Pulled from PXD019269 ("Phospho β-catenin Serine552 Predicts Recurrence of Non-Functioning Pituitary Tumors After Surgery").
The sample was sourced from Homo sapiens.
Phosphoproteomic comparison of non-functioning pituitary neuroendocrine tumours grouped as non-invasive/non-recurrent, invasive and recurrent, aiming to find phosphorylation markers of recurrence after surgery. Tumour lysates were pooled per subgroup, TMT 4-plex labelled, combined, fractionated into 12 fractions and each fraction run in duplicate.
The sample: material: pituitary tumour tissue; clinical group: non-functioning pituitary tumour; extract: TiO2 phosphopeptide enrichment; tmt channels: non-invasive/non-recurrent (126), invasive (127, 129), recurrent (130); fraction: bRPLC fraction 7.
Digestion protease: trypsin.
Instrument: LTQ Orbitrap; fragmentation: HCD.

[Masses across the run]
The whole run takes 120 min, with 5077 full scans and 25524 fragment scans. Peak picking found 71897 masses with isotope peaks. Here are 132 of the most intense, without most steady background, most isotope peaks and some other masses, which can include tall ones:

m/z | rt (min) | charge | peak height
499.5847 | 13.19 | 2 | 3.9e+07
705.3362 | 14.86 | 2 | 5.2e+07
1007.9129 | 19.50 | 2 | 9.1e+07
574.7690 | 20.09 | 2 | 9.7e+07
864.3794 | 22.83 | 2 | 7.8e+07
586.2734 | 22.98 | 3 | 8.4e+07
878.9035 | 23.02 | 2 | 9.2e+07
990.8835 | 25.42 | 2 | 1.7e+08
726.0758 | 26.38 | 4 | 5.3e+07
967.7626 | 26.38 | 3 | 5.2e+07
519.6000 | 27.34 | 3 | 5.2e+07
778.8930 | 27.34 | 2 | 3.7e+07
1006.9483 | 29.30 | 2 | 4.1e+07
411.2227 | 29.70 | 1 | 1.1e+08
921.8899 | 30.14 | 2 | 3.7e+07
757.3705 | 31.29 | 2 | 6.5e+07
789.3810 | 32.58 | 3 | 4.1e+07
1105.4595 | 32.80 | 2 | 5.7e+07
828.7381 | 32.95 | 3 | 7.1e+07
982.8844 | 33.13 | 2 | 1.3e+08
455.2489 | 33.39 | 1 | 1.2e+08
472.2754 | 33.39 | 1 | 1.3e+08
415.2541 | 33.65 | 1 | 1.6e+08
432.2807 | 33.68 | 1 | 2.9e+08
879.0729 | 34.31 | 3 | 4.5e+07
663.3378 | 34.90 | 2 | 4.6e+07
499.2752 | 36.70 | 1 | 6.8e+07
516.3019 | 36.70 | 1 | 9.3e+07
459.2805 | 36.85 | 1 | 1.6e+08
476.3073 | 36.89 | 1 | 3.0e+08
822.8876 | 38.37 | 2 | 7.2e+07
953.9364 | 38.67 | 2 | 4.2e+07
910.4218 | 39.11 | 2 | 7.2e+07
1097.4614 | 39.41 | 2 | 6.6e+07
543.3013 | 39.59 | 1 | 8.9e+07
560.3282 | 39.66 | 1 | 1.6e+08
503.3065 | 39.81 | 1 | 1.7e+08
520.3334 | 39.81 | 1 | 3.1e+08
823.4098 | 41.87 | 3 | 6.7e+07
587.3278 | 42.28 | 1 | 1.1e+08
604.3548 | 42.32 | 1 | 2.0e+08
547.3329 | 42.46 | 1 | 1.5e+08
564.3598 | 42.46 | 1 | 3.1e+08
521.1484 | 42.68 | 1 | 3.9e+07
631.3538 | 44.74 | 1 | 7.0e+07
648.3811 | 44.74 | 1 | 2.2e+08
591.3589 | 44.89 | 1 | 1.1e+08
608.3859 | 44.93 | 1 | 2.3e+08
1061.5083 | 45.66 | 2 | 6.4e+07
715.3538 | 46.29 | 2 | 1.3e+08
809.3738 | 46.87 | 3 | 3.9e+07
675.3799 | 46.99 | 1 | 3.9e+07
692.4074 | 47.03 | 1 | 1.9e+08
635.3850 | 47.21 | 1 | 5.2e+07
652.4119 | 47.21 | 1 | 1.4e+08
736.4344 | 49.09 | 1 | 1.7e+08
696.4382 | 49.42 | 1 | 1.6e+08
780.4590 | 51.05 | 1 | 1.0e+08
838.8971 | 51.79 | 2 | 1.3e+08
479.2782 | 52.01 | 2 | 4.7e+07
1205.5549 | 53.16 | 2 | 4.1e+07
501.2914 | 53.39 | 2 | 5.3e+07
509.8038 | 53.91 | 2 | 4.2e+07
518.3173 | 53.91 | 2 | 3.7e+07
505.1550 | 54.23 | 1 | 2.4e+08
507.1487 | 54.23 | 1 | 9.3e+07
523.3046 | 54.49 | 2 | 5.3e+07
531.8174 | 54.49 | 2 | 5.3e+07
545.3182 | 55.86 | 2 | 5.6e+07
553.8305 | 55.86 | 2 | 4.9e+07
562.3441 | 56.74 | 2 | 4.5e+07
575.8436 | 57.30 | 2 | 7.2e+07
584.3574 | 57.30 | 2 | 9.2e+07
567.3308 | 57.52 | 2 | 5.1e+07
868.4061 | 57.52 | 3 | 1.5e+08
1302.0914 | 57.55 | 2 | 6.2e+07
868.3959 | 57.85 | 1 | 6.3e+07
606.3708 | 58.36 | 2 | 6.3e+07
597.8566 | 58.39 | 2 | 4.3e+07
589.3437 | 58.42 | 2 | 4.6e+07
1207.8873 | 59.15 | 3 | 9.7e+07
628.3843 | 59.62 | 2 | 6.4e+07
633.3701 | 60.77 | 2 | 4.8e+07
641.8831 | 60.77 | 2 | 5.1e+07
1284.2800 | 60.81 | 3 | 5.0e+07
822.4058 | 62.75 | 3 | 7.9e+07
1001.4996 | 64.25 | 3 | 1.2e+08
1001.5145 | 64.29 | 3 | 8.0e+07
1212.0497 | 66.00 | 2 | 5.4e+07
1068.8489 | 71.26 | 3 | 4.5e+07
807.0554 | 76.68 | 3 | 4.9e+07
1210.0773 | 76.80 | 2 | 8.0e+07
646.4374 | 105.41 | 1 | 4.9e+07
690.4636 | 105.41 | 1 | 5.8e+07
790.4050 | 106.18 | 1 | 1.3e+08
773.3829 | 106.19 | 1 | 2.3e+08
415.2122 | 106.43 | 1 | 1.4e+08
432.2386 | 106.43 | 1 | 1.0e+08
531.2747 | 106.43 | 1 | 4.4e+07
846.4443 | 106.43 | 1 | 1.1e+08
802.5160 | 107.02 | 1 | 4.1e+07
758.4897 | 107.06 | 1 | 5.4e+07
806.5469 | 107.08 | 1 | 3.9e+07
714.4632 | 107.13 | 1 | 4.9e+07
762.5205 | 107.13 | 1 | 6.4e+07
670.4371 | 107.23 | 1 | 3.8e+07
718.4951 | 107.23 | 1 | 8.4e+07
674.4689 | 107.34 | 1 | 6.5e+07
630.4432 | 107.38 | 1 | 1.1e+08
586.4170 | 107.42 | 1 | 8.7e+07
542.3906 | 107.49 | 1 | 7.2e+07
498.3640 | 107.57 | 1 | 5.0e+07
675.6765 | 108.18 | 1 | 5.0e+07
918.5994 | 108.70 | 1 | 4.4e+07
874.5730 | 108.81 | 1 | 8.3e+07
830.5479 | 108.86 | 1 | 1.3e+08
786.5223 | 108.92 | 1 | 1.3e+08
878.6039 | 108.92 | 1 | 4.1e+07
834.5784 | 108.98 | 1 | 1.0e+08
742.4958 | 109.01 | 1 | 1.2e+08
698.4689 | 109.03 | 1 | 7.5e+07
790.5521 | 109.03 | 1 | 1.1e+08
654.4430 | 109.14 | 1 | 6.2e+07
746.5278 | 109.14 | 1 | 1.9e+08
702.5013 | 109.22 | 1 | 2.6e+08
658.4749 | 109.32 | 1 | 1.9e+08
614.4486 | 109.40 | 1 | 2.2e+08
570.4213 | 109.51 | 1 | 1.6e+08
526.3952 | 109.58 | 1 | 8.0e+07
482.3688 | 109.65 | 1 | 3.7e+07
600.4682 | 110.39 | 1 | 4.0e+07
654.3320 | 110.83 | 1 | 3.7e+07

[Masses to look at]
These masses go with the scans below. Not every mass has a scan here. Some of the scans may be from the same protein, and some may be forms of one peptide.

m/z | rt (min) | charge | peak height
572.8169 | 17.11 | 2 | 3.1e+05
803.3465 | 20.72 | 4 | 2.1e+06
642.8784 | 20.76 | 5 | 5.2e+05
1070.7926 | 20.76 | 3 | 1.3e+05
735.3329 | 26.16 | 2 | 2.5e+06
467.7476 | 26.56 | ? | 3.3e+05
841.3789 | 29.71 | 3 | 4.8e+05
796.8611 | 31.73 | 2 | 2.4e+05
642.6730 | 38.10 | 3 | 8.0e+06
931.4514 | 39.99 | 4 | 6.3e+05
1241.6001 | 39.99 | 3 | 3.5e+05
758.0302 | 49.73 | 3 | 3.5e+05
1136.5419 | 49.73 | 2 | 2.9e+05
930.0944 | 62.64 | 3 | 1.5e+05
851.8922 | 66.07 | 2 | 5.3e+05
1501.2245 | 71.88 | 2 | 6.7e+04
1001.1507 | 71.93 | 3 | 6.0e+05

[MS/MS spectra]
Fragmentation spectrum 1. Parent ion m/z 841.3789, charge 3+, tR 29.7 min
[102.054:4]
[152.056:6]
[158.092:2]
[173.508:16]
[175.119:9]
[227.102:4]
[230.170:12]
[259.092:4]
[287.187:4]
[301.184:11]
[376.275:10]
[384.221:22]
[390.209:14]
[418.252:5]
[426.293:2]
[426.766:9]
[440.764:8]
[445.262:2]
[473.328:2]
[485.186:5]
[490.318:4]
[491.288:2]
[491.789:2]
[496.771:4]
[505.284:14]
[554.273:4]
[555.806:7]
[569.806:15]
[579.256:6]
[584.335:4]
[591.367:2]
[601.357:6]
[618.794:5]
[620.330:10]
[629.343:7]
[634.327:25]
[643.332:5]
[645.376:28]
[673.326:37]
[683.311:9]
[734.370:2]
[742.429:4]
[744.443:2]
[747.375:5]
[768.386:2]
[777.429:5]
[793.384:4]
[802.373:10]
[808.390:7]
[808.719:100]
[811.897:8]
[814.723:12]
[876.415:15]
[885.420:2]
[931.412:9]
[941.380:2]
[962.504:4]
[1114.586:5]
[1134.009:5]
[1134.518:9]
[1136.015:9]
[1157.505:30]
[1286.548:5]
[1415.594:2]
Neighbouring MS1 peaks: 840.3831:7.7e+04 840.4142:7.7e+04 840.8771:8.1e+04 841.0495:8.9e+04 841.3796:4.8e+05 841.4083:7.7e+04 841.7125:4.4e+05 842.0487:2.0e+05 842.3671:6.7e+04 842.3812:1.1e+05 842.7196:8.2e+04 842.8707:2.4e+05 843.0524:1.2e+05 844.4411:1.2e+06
Best hit: [TMT6plex]-SQRPS[Phospho]LEEEPEEEPGEGGTR
Reliability: almost certain, 99%
Interpreted peaks: 808.72 is parent-H3PO4+++, 673.33 is y7, 1157.51 is y11, 634.33 is b9-H3PO4++, 384.22 is b5-H3PO4++, 569.81 is b8-H3PO4++, 876.42 is b13-H3PO4++, 390.21 is y4, 505.28 is b7-H3PO4++, 230.17 is intact tag, 301.18 is b3++, 802.37 is y8, 683.31 is b9++, 175.12 is y1, 931.41 is y9, 811.90 is b12-H3PO4++, 440.76 is b6-H3PO4++, 601.36 is b3, 579.26 is y11++, 618.79 is b8++, 485.19 is int EEEP, 747.38 is b11-H3PO4++, 1286.55 is y12, 554.27 is b7++, 102.05 is imm(E), 584.34 is b3-NH3, 227.10 is int EP, 259.09 is int EE, 1415.59 is y13, 158.09 is y1-NH3, 445.26 is b2

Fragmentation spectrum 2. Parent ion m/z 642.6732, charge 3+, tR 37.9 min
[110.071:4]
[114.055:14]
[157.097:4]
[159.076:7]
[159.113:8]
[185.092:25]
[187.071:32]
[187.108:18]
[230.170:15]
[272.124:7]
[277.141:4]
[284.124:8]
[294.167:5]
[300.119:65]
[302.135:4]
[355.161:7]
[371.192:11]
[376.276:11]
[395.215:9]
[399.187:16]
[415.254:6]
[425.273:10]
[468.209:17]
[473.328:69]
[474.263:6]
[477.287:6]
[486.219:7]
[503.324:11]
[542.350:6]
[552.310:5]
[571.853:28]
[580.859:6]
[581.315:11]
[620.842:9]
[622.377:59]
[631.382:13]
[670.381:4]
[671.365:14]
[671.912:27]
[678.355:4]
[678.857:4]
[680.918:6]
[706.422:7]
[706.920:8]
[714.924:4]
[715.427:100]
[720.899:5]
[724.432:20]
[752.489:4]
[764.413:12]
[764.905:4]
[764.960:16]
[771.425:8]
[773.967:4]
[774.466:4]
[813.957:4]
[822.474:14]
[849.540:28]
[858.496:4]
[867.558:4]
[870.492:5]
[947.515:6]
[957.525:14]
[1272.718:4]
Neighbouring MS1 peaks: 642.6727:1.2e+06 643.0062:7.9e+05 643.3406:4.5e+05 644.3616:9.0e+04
Best hit: [Acetyl]-AADVSVTHRPPLS[Phospho]PK[TMT6plex]
Reliability: almost certain, 99%
Interpreted peaks: 715.43 is y11-H3PO4++, 473.33 is y2, 300.12 is b3, 622.38 is y9-H3PO4++, 187.07 is int AD, 849.54 is y6-H3PO4, 571.85 is y8-H3PO4++, 671.91 is y10-H3PO4++, 185.09 is b2, 187.11 is int VS, 468.21 is b5-H2O, 764.96 is y12-H3PO4++, 399.19 is b4, 230.17 is intact tag, 671.37 is y9++, 114.06 is b1, 822.47 is y13-H3PO4++, 764.41 is y11++, 376.28 is y1, 581.32 is y13+++, 371.19 is a4, 503.32 is y7-H3PO4++, 425.27 is y6-H3PO4++, 620.84 is y8++, 395.22 is int THR, 284.12 is int DVS-H2O, 159.11 is int VS-CO, 272.12 is a3, 159.08 is int AD-CO, 486.22 is b5, 474.26 is y6++, 542.35 is y3-H3PO4, 947.52 is y6, 720.90 is y10++, 294.17 is int HR, 552.31 is y7++, 302.14 is int DVS, 157.10 is a2, 110.07 is imm(H), 752.49 is y5-H3PO4, 678.86 is b13-H3PO4++ iso1, 813.96 is y12++, 678.36 is b13-H3PO4++

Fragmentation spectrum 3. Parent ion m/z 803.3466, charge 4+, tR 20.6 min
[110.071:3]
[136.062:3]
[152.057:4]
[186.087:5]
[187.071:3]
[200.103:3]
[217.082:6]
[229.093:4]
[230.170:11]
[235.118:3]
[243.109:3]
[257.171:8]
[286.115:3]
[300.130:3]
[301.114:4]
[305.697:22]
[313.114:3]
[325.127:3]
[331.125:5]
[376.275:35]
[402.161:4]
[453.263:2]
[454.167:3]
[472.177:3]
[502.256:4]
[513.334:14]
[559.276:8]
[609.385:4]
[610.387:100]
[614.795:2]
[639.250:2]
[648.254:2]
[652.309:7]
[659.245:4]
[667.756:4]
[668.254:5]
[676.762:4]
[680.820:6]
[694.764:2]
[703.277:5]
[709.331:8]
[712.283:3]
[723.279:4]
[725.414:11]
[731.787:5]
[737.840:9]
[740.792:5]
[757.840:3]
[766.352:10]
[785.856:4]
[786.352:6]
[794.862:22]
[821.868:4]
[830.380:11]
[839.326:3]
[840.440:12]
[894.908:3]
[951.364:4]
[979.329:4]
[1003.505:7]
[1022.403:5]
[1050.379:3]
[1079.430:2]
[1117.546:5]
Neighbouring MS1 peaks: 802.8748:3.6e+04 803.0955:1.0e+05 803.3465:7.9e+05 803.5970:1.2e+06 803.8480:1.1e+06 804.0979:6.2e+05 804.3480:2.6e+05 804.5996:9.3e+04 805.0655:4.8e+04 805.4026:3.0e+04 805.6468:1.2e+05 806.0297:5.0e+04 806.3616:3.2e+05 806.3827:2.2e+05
Best hit: TDNAGDQHGGGGGGGGGAGAAGGGGGGENYDDPHK[TMT6plex]
Reliability: almost certain, 99%
Interpreted peaks: 610.39 is y3, 376.28 is y1, 794.86 is y14++, 305.70 is y3++, 513.33 is y2, 840.44 is y5, 830.38 is y15++, 725.41 is y4, 230.17 is intact tag, 766.35 is y13++, 737.84 is y12++, 559.28 is y7++, 709.33 is y11++, 257.17 is y2++, 1003.51 is y6, 652.31 is y9++, 680.82 is y10++, 217.08 is b2, 786.35 is y14-NH3++, 731.79 is b19-H2O++, 668.25 is b17-NH3++, 1117.55 is y7, 740.79 is b19++, 331.13 is b3, 703.28 is b18-H2O++, 186.09 is int NA, 676.76 is b17++, 667.76 is b17-H2O++, 502.26 is y6++, 229.09 is int GGGG, 402.16 is b4, 785.86 is y14-H2O++, 821.87 is y15-NH3++, 301.11 is int DNA, 839.33 is b8, 313.11 is b3-H2O, 712.28 is b18++, 1050.38 is b12-NH3, 187.07 is int GE, 757.84 is y13-NH3++, 110.07 is imm(H), 200.10 is int AGA, 243.11 is int NAG, 235.12 is int PH, 648.25 is b16++, 614.80 is y8-H2O++, 639.25 is b16-H2O++

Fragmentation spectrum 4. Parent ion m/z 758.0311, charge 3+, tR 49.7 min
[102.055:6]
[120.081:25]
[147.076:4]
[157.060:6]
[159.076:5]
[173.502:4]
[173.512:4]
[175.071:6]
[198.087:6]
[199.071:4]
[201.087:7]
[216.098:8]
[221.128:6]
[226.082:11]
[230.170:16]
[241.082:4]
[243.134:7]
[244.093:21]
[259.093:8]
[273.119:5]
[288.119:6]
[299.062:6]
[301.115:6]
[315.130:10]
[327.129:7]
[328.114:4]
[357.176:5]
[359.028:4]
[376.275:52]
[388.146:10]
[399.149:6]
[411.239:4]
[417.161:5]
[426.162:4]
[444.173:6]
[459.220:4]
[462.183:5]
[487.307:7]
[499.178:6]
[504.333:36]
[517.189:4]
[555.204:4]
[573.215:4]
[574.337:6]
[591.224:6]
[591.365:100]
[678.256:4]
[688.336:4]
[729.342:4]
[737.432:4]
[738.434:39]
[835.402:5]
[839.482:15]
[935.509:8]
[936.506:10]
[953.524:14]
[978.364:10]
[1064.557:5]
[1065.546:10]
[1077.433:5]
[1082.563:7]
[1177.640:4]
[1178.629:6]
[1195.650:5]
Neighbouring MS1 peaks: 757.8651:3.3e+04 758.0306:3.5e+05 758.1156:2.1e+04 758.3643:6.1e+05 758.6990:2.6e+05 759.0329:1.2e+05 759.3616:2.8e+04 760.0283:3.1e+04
Best hit: SSSAEESGQDVLENTFSQK[TMT6plex]
Reliability: almost certain, 99%
Interpreted peaks: 591.37 is y3, 376.28 is y1, 738.43 is y4, 504.33 is y2, 120.08 is imm(F), 244.09 is b3-H2O, 230.17 is intact tag, 839.48 is y5, 953.52 is y6, 315.13 is b4-H2O, 978.36 is b10, 1065.55 is y7-NH3, 388.15 is int SGQD, 936.51 is y6-NH3, 216.10 is int NT, 935.51 is y6-H2O, 259.09 is int EE, 487.31 is y2-NH3, 243.13 is int LE, 201.09 is int AE, 1082.56 is y7, 444.17 is b5-H2O, 102.06 is imm(E), 198.09 is int NT-H2O, 1178.63 is y8-NH3, 288.12 is int SAE, 591.22 is b6, 175.07 is b2, 574.34 is y3-NH3, 301.12 is int GQD, 157.06 is b2-H2O, 1077.43 is b11, 159.08 is int SA, 1195.65 is y8, 273.12 is int SGQ, 1064.56 is y7-H2O, 417.16 is int SAEE, 462.18 is b5, 357.18 is int LEN, 147.08 is a2, 1177.64 is y8-H2O, 411.24 is y5-H2O++, 573.22 is b6-H2O, 678.26 is b7, 241.08 is int EE-H2O

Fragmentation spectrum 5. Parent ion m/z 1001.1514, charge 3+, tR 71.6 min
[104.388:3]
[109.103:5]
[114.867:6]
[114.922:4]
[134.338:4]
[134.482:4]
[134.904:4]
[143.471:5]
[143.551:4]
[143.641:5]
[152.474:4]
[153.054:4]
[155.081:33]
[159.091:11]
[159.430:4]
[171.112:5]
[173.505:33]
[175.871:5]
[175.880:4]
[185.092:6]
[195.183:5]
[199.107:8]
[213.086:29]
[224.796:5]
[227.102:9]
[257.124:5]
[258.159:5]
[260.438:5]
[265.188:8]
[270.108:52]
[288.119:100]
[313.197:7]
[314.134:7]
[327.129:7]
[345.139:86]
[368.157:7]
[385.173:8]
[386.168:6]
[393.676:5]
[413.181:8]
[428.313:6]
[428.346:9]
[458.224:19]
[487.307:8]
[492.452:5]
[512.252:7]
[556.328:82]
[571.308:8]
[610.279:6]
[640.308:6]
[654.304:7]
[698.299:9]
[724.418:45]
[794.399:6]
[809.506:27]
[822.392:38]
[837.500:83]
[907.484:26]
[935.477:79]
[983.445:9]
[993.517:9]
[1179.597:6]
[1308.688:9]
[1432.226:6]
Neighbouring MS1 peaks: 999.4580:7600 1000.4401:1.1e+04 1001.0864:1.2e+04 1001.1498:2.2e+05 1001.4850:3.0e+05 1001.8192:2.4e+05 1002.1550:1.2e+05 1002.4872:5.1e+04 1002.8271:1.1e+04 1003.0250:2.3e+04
Best hit: [TMT6plex]-GTVS[Phospho]PALPTGESPEWVQEQGALLGPDG
Reliability: highly likely, 90%
Interpreted peaks: 288.12 is y3, 345.14 is y4, 837.50 is b7-H3PO4, 556.33 is b4-H3PO4, 935.48 is b7, 270.11 is y3-H2O, 724.42 is b6-H3PO4, 822.39 is b6, 155.08 is int GP, 213.09 is int PD, 907.48 is a7, 458.22 is y5, 159.09 is imm(W), 1308.69 is b12-H3PO4, 227.10 is int PE, 385.17 is int PTGE, 571.31 is y6, 199.11 is int PT, 487.31 is b3, 413.18 is int PEW, 654.30 is b4, 327.13 is y4-H2O, 512.25 is int PEWV, 314.13 is int ESP, 368.16 is int QEQ-H2O, 794.40 is a6, 185.09 is int SP, 640.31 is int PEWVQ, 386.17 is int QEQ, 257.12 is int QGA, 171.11 is int LG

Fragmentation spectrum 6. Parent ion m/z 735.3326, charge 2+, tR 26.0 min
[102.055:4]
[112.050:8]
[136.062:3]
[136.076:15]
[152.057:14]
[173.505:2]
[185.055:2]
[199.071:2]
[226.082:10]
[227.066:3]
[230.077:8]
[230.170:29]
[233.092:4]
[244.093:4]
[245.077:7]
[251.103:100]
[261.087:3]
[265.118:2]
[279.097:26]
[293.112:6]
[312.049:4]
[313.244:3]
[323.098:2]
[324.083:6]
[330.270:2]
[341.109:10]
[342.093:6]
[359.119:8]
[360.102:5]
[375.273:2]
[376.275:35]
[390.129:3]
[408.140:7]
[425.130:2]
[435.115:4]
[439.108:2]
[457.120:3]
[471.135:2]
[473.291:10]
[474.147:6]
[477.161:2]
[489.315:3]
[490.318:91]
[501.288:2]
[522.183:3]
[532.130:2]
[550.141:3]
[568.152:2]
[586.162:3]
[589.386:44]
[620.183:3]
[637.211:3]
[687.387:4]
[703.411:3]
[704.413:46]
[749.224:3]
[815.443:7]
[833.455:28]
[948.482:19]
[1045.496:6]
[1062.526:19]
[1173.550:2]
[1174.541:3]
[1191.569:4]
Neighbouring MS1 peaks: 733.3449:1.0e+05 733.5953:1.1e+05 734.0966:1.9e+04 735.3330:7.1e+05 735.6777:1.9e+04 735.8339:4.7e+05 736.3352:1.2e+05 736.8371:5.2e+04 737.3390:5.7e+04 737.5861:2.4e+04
Best hit: DYENDEDVNK[TMT6plex]
Reliability: almost certain, 99%
Interpreted peaks: 251.10 is a2, 490.32 is y2, 704.41 is y4, 589.39 is y3, 376.28 is y1, 230.17 is intact tag, 833.46 is y5, 279.10 is b2, 1062.53 is y7, 948.48 is y6, 136.08 is imm(Y), 341.11 is int END-H2O, 226.08 is int EN-H2O, 473.29 is y2-NH3, 359.12 is int END, 230.08 is int ND, 245.08 is int DE, 408.14 is b3, 815.44 is y5-H2O, 1045.50 is y7-NH3, 342.09 is int DED-H2O, 474.15 is int NDED, 293.11 is int YE, 360.10 is int DED, 102.06 is imm(E), 687.39 is y4-NH3, 1191.57 is y8, 244.09 is int EN, 637.21 is b5, 227.07 is int DE-H2O, 390.13 is b3-H2O, 522.18 is b4, 620.18 is b5-NH3, 1174.54 is y8-NH3, 261.09 is b2-H2O, 749.22 is b6-NH3, 265.12 is int YE-CO, 1173.55 is y8-H2O

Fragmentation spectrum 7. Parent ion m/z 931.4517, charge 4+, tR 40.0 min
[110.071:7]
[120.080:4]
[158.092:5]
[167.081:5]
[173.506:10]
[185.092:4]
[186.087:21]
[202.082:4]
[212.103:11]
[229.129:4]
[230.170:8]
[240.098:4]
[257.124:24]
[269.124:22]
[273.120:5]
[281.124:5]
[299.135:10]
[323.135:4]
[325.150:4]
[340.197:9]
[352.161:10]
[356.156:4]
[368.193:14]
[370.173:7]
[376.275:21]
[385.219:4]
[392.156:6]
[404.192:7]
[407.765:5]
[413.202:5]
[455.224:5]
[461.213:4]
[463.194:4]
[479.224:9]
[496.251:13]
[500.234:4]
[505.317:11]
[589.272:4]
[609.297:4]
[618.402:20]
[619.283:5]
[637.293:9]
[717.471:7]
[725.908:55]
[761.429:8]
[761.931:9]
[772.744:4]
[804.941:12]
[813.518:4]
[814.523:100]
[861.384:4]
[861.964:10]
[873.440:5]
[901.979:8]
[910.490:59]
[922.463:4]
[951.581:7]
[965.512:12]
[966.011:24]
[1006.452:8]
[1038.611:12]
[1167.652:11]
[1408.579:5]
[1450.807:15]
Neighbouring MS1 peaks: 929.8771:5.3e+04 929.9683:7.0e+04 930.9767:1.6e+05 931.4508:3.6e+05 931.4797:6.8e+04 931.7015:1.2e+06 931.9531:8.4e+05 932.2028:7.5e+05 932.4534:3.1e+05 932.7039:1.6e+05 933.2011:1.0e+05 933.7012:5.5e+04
Best hit: NAAFGQSGGAGSDSNSPGNVQPNSAPSVESHPVLEK[TMT6plex]
Reliability: almost certain, 99%
Interpreted peaks: 814.52 is y5, 910.49 is y15++, 725.91 is y11++, 966.01 is y16-NH3++, 257.12 is b3, 269.12 is int PGN, 376.28 is y1, 186.09 is b2, 618.40 is y3, 1450.81 is y11, 368.19 is int PGNV, 496.25 is int PGNVQ, 965.51 is y16-H2O++, 1038.61 is y7, 804.94 is y13++, 505.32 is y2, 1167.65 is y8, 212.10 is int PN, 299.14 is int NSP, 861.96 is y14++, 637.29 is int PSVESH, 761.93 is y12++ iso1, 761.43 is y12++, 230.17 is intact tag, 901.98 is y15-NH3++, 951.58 is y6, 370.17 is int PNSA, 717.47 is y4, 404.19 is b4, 110.07 is imm(H), 407.77 is y5++, 413.20 is int PSVE, 158.09 is a2, 1408.58 is b16, 281.12 is int NSP-H2O, 167.08 is int SP-H2O, 273.12 is int GQS, 861.38 is b10, 202.08 is int SN, 120.08 is imm(F), 589.27 is b6, 240.10 is b3-NH3, 185.09 is int SP, 356.16 is int NSPG, 500.23 is int PSVES, 229.13 is a3, 461.21 is b5

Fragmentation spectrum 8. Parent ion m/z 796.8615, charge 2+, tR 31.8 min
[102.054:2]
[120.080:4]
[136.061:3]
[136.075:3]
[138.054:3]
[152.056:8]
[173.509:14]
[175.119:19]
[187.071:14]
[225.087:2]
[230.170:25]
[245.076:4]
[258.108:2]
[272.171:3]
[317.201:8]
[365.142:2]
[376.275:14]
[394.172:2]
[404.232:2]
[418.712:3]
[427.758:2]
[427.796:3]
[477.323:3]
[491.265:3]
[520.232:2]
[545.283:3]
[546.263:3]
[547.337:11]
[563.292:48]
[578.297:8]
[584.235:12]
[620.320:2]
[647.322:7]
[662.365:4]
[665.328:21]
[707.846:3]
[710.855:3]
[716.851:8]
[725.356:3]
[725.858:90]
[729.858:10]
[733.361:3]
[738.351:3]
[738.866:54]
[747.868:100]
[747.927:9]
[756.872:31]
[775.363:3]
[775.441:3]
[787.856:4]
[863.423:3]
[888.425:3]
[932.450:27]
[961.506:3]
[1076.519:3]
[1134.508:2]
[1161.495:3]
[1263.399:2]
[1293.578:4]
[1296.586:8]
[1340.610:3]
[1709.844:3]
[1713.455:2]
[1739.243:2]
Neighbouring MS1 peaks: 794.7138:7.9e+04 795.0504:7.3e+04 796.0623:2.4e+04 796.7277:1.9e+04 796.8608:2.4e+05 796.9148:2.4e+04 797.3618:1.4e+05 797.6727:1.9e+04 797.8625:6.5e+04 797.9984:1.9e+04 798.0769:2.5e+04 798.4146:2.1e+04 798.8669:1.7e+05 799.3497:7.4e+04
Best hit: [TMT6plex]-SSSSSPTS[Phospho]PGSFR
Reliability: almost certain, 98%
Interpreted peaks: 747.87 is parent-H3PO4++, 563.29 is y5, 932.45 is b8-H3PO4, 230.17 is intact tag, 665.33 is b5, 175.12 is y1, 317.20 is b1, 578.30 is b4, 647.32 is b5-H2O, 120.08 is imm(F), 787.86 is parent-H2O++, 546.26 is y5-NH3, 491.27 is b3, 863.42 is b7, 733.36 is y7-H3PO4, 545.28 is y5-H2O, 404.23 is b2

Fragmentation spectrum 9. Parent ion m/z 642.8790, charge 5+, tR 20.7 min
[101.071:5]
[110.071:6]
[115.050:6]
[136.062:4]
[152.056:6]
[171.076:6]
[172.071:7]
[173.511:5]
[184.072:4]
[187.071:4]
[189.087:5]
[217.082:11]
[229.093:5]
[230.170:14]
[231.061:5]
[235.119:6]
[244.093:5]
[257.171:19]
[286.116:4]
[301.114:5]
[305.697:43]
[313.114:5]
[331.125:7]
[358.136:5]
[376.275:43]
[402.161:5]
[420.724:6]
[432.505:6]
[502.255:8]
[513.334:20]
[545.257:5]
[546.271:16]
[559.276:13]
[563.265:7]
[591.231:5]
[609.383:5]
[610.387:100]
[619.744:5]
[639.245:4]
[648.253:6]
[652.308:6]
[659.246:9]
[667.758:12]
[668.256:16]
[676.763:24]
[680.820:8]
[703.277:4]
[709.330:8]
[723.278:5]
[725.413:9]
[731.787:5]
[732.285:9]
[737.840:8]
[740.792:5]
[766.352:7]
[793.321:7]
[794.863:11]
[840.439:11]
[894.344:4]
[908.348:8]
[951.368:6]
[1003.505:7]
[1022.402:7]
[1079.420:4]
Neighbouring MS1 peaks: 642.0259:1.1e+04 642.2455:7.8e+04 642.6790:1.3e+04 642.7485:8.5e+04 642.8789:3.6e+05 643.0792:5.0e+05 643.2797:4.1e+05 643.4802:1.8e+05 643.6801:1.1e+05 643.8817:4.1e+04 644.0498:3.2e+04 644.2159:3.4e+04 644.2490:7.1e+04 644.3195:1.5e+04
Same neutral mass as scan 3, in a different charge state and at about the same time. Shared peaks include that scan's y6++, y7++, y9++, y10++, y11++, y12++, y13++ and y14++.
Best hit: TDNAGDQHGGGGGGGGGAGAAGGGGGGENYDDPHK[TMT6plex]
Reliability: almost certain, 99%
Interpreted peaks: 610.39 is y3, 376.28 is y1, 305.70 is y3++, 676.76 is b17++, 513.33 is y2, 257.17 is y2++, 668.26 is b17-NH3++, 230.17 is intact tag, 559.28 is y7++, 667.76 is b17-H2O++, 840.44 is y5, 217.08 is b2, 794.86 is y14++, 725.41 is y4, 732.29 is b19-NH3++, 737.84 is y12++, 502.26 is y6++, 680.82 is y10++, 709.33 is y11++, 766.35 is y13++, 172.07 is int GGG, 331.13 is b3, 1003.51 is y6, 115.05 is int GG, 648.25 is b16++, 235.12 is int PH, 420.72 is y5++, 652.31 is y9++, 110.07 is imm(H), 189.09 is a2, 244.09 is int DQ, 619.74 is b15++, 591.23 is b14++, 740.79 is b19++, 731.79 is b19-H2O++, 301.11 is int DNA, 229.09 is int GGGG, 101.07 is imm(Q), 358.14 is int DNAG, 313.11 is b3-H2O, 402.16 is b4, 231.06 is int DD, 639.25 is b16-H2O++, 187.07 is int GE, 703.28 is b18-H2O++

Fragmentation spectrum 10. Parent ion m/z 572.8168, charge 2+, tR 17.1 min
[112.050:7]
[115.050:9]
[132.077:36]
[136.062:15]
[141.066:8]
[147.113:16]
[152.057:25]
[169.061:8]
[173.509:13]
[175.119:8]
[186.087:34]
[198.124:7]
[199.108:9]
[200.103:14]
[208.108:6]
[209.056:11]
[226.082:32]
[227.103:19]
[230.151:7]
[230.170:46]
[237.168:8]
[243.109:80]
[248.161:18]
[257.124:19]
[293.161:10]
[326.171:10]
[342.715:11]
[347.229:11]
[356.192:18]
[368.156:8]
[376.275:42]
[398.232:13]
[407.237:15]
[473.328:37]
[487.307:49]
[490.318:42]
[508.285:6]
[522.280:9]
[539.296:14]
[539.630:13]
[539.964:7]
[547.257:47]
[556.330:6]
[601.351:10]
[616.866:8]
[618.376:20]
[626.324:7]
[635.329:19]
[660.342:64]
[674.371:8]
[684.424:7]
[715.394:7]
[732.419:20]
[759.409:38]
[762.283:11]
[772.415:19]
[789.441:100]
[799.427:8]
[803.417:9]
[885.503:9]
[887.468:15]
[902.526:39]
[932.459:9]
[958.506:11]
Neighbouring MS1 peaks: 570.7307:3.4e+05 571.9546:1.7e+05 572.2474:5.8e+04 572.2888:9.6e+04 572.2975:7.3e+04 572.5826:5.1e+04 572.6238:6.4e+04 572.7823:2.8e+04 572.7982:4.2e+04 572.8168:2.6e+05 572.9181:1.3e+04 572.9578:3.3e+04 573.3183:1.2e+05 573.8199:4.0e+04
Best hit: NQIGNQNK[TMT6plex]
Reliability: almost certain, 99%
Interpreted peaks: 789.44 is y5, 243.11 is b2, 230.17 is intact tag, 490.32 is y2, 376.28 is y1, 902.53 is y6, 226.08 is b2-NH3, 618.38 is y3, 732.42 is y4, 772.42 is y5-NH3, 356.19 is b3, 601.35 is y3-NH3, 885.50 is y6-NH3, 715.39 is y4-NH3

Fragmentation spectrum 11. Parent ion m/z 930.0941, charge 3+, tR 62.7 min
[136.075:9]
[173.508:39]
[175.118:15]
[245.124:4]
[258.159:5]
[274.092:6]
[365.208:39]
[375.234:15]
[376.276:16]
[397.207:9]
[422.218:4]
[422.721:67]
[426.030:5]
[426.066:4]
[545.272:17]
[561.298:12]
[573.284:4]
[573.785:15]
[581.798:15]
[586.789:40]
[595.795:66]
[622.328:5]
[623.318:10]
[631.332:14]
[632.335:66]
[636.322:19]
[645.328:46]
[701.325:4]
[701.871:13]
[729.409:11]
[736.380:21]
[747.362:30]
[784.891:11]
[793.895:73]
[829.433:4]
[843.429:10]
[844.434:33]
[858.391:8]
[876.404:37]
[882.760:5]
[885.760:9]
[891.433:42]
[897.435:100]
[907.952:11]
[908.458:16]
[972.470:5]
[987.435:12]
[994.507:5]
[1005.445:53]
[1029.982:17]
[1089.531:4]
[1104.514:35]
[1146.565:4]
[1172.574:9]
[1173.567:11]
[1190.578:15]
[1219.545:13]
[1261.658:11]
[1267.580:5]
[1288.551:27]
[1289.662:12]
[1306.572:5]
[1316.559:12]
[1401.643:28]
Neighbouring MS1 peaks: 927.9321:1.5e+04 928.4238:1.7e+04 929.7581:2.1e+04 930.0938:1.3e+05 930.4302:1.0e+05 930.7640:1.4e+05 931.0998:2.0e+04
Best hit: [TMT6plex]-ERVDDSTGTVIS[Phospho]DVEEDAGELSR
Reliability: almost certain, 99%
Interpreted peaks: 897.44 is parent-H3PO4+++, 793.90 is b13-H3PO4++, 422.72 is b5++, 632.34 is y6, 595.80 is b9++, 1005.45 is y9, 645.33 is b10++, 586.79 is b9-H2O++, 365.21 is b4++, 876.40 is y8, 1104.51 is y10, 844.43 is b5, 747.36 is y7, 1401.64 is y13-H3PO4, 736.38 is b12-H3PO4++, 636.32 is b10-H2O++, 545.27 is b8++, 1029.98 is b17-H3PO4++, 908.46 is b15-H3PO4++ iso1, 375.23 is y3, 175.12 is y1, 1190.58 is b9, 1219.55 is y11, 701.87 is b11++, 561.30 is y5, 987.44 is y9-H2O, 1289.66 is b10, 1261.66 is a10, 907.95 is b15-H3PO4++, 729.41 is b4, 843.43 is b14-H3PO4++, 1172.57 is b9-H2O, 858.39 is y8-H2O, 972.47 is b16-H3PO4++, 258.16 is b2++, 245.12 is y2-NH3, 1089.53 is b8, 701.33 is y13-H3PO4++

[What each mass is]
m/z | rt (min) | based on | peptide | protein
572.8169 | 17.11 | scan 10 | NQIGNQNK[TMT6plex] | EEA1
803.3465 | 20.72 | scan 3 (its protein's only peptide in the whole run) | TDNAGDQHGGGGGGGGGAGAAGGGGGGENYDDPHK[TMT6plex] | HNRNPL (rests on one peptide)
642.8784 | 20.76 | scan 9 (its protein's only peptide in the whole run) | TDNAGDQHGGGGGGGGGAGAAGGGGGGENYDDPHK[TMT6plex] | HNRNPL (rests on one peptide)
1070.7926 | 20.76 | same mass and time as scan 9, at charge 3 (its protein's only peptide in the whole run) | TDNAGDQHGGGGGGGGGAGAAGGGGGGENYDDPHK[TMT6plex] | HNRNPL (rests on one peptide)
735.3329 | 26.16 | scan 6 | DYENDEDVNK[TMT6plex] | TRAPPC3
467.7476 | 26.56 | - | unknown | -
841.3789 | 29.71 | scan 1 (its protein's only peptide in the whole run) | [TMT6plex]-SQRPS[Phospho]LEEEPEEEPGEGGTR | PPP1R3E (rests on one peptide)
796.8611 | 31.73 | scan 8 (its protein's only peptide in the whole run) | [TMT6plex]-SSSSSPTS[Phospho]PGSFR | DCLK2 (rests on one peptide)
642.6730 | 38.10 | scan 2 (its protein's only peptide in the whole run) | [Acetyl]-AADVSVTHRPPLS[Phospho]PK[TMT6plex] | RAVER1 (rests on one peptide)
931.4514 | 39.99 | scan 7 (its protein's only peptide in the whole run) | NAAFGQSGGAGSDSNSPGNVQPNSAPSVESHPVLEK[TMT6plex] | YTHDF1 (rests on one peptide)
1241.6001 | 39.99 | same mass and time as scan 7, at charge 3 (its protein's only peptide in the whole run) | NAAFGQSGGAGSDSNSPGNVQPNSAPSVESHPVLEK[TMT6plex] | YTHDF1 (rests on one peptide)
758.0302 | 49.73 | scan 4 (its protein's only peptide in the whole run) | SSSAEESGQDVLENTFSQK[TMT6plex] | GOLGB1 (rests on one peptide)
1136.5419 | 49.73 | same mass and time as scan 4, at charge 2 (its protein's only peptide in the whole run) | SSSAEESGQDVLENTFSQK[TMT6plex] | GOLGB1 (rests on one peptide)
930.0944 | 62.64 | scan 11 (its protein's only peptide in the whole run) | [TMT6plex]-ERVDDSTGTVIS[Phospho]DVEEDAGELSR | SSX2IP (rests on one peptide)
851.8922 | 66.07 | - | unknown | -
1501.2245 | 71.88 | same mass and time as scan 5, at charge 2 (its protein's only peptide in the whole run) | [TMT6plex]-GTVS[Phospho]PALPTGESPEWVQEQGALLGPDG | ZNF358 (rests on one peptide)
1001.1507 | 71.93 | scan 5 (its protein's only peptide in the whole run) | [TMT6plex]-GTVS[Phospho]PALPTGESPEWVQEQGALLGPDG | ZNF358 (rests on one peptide)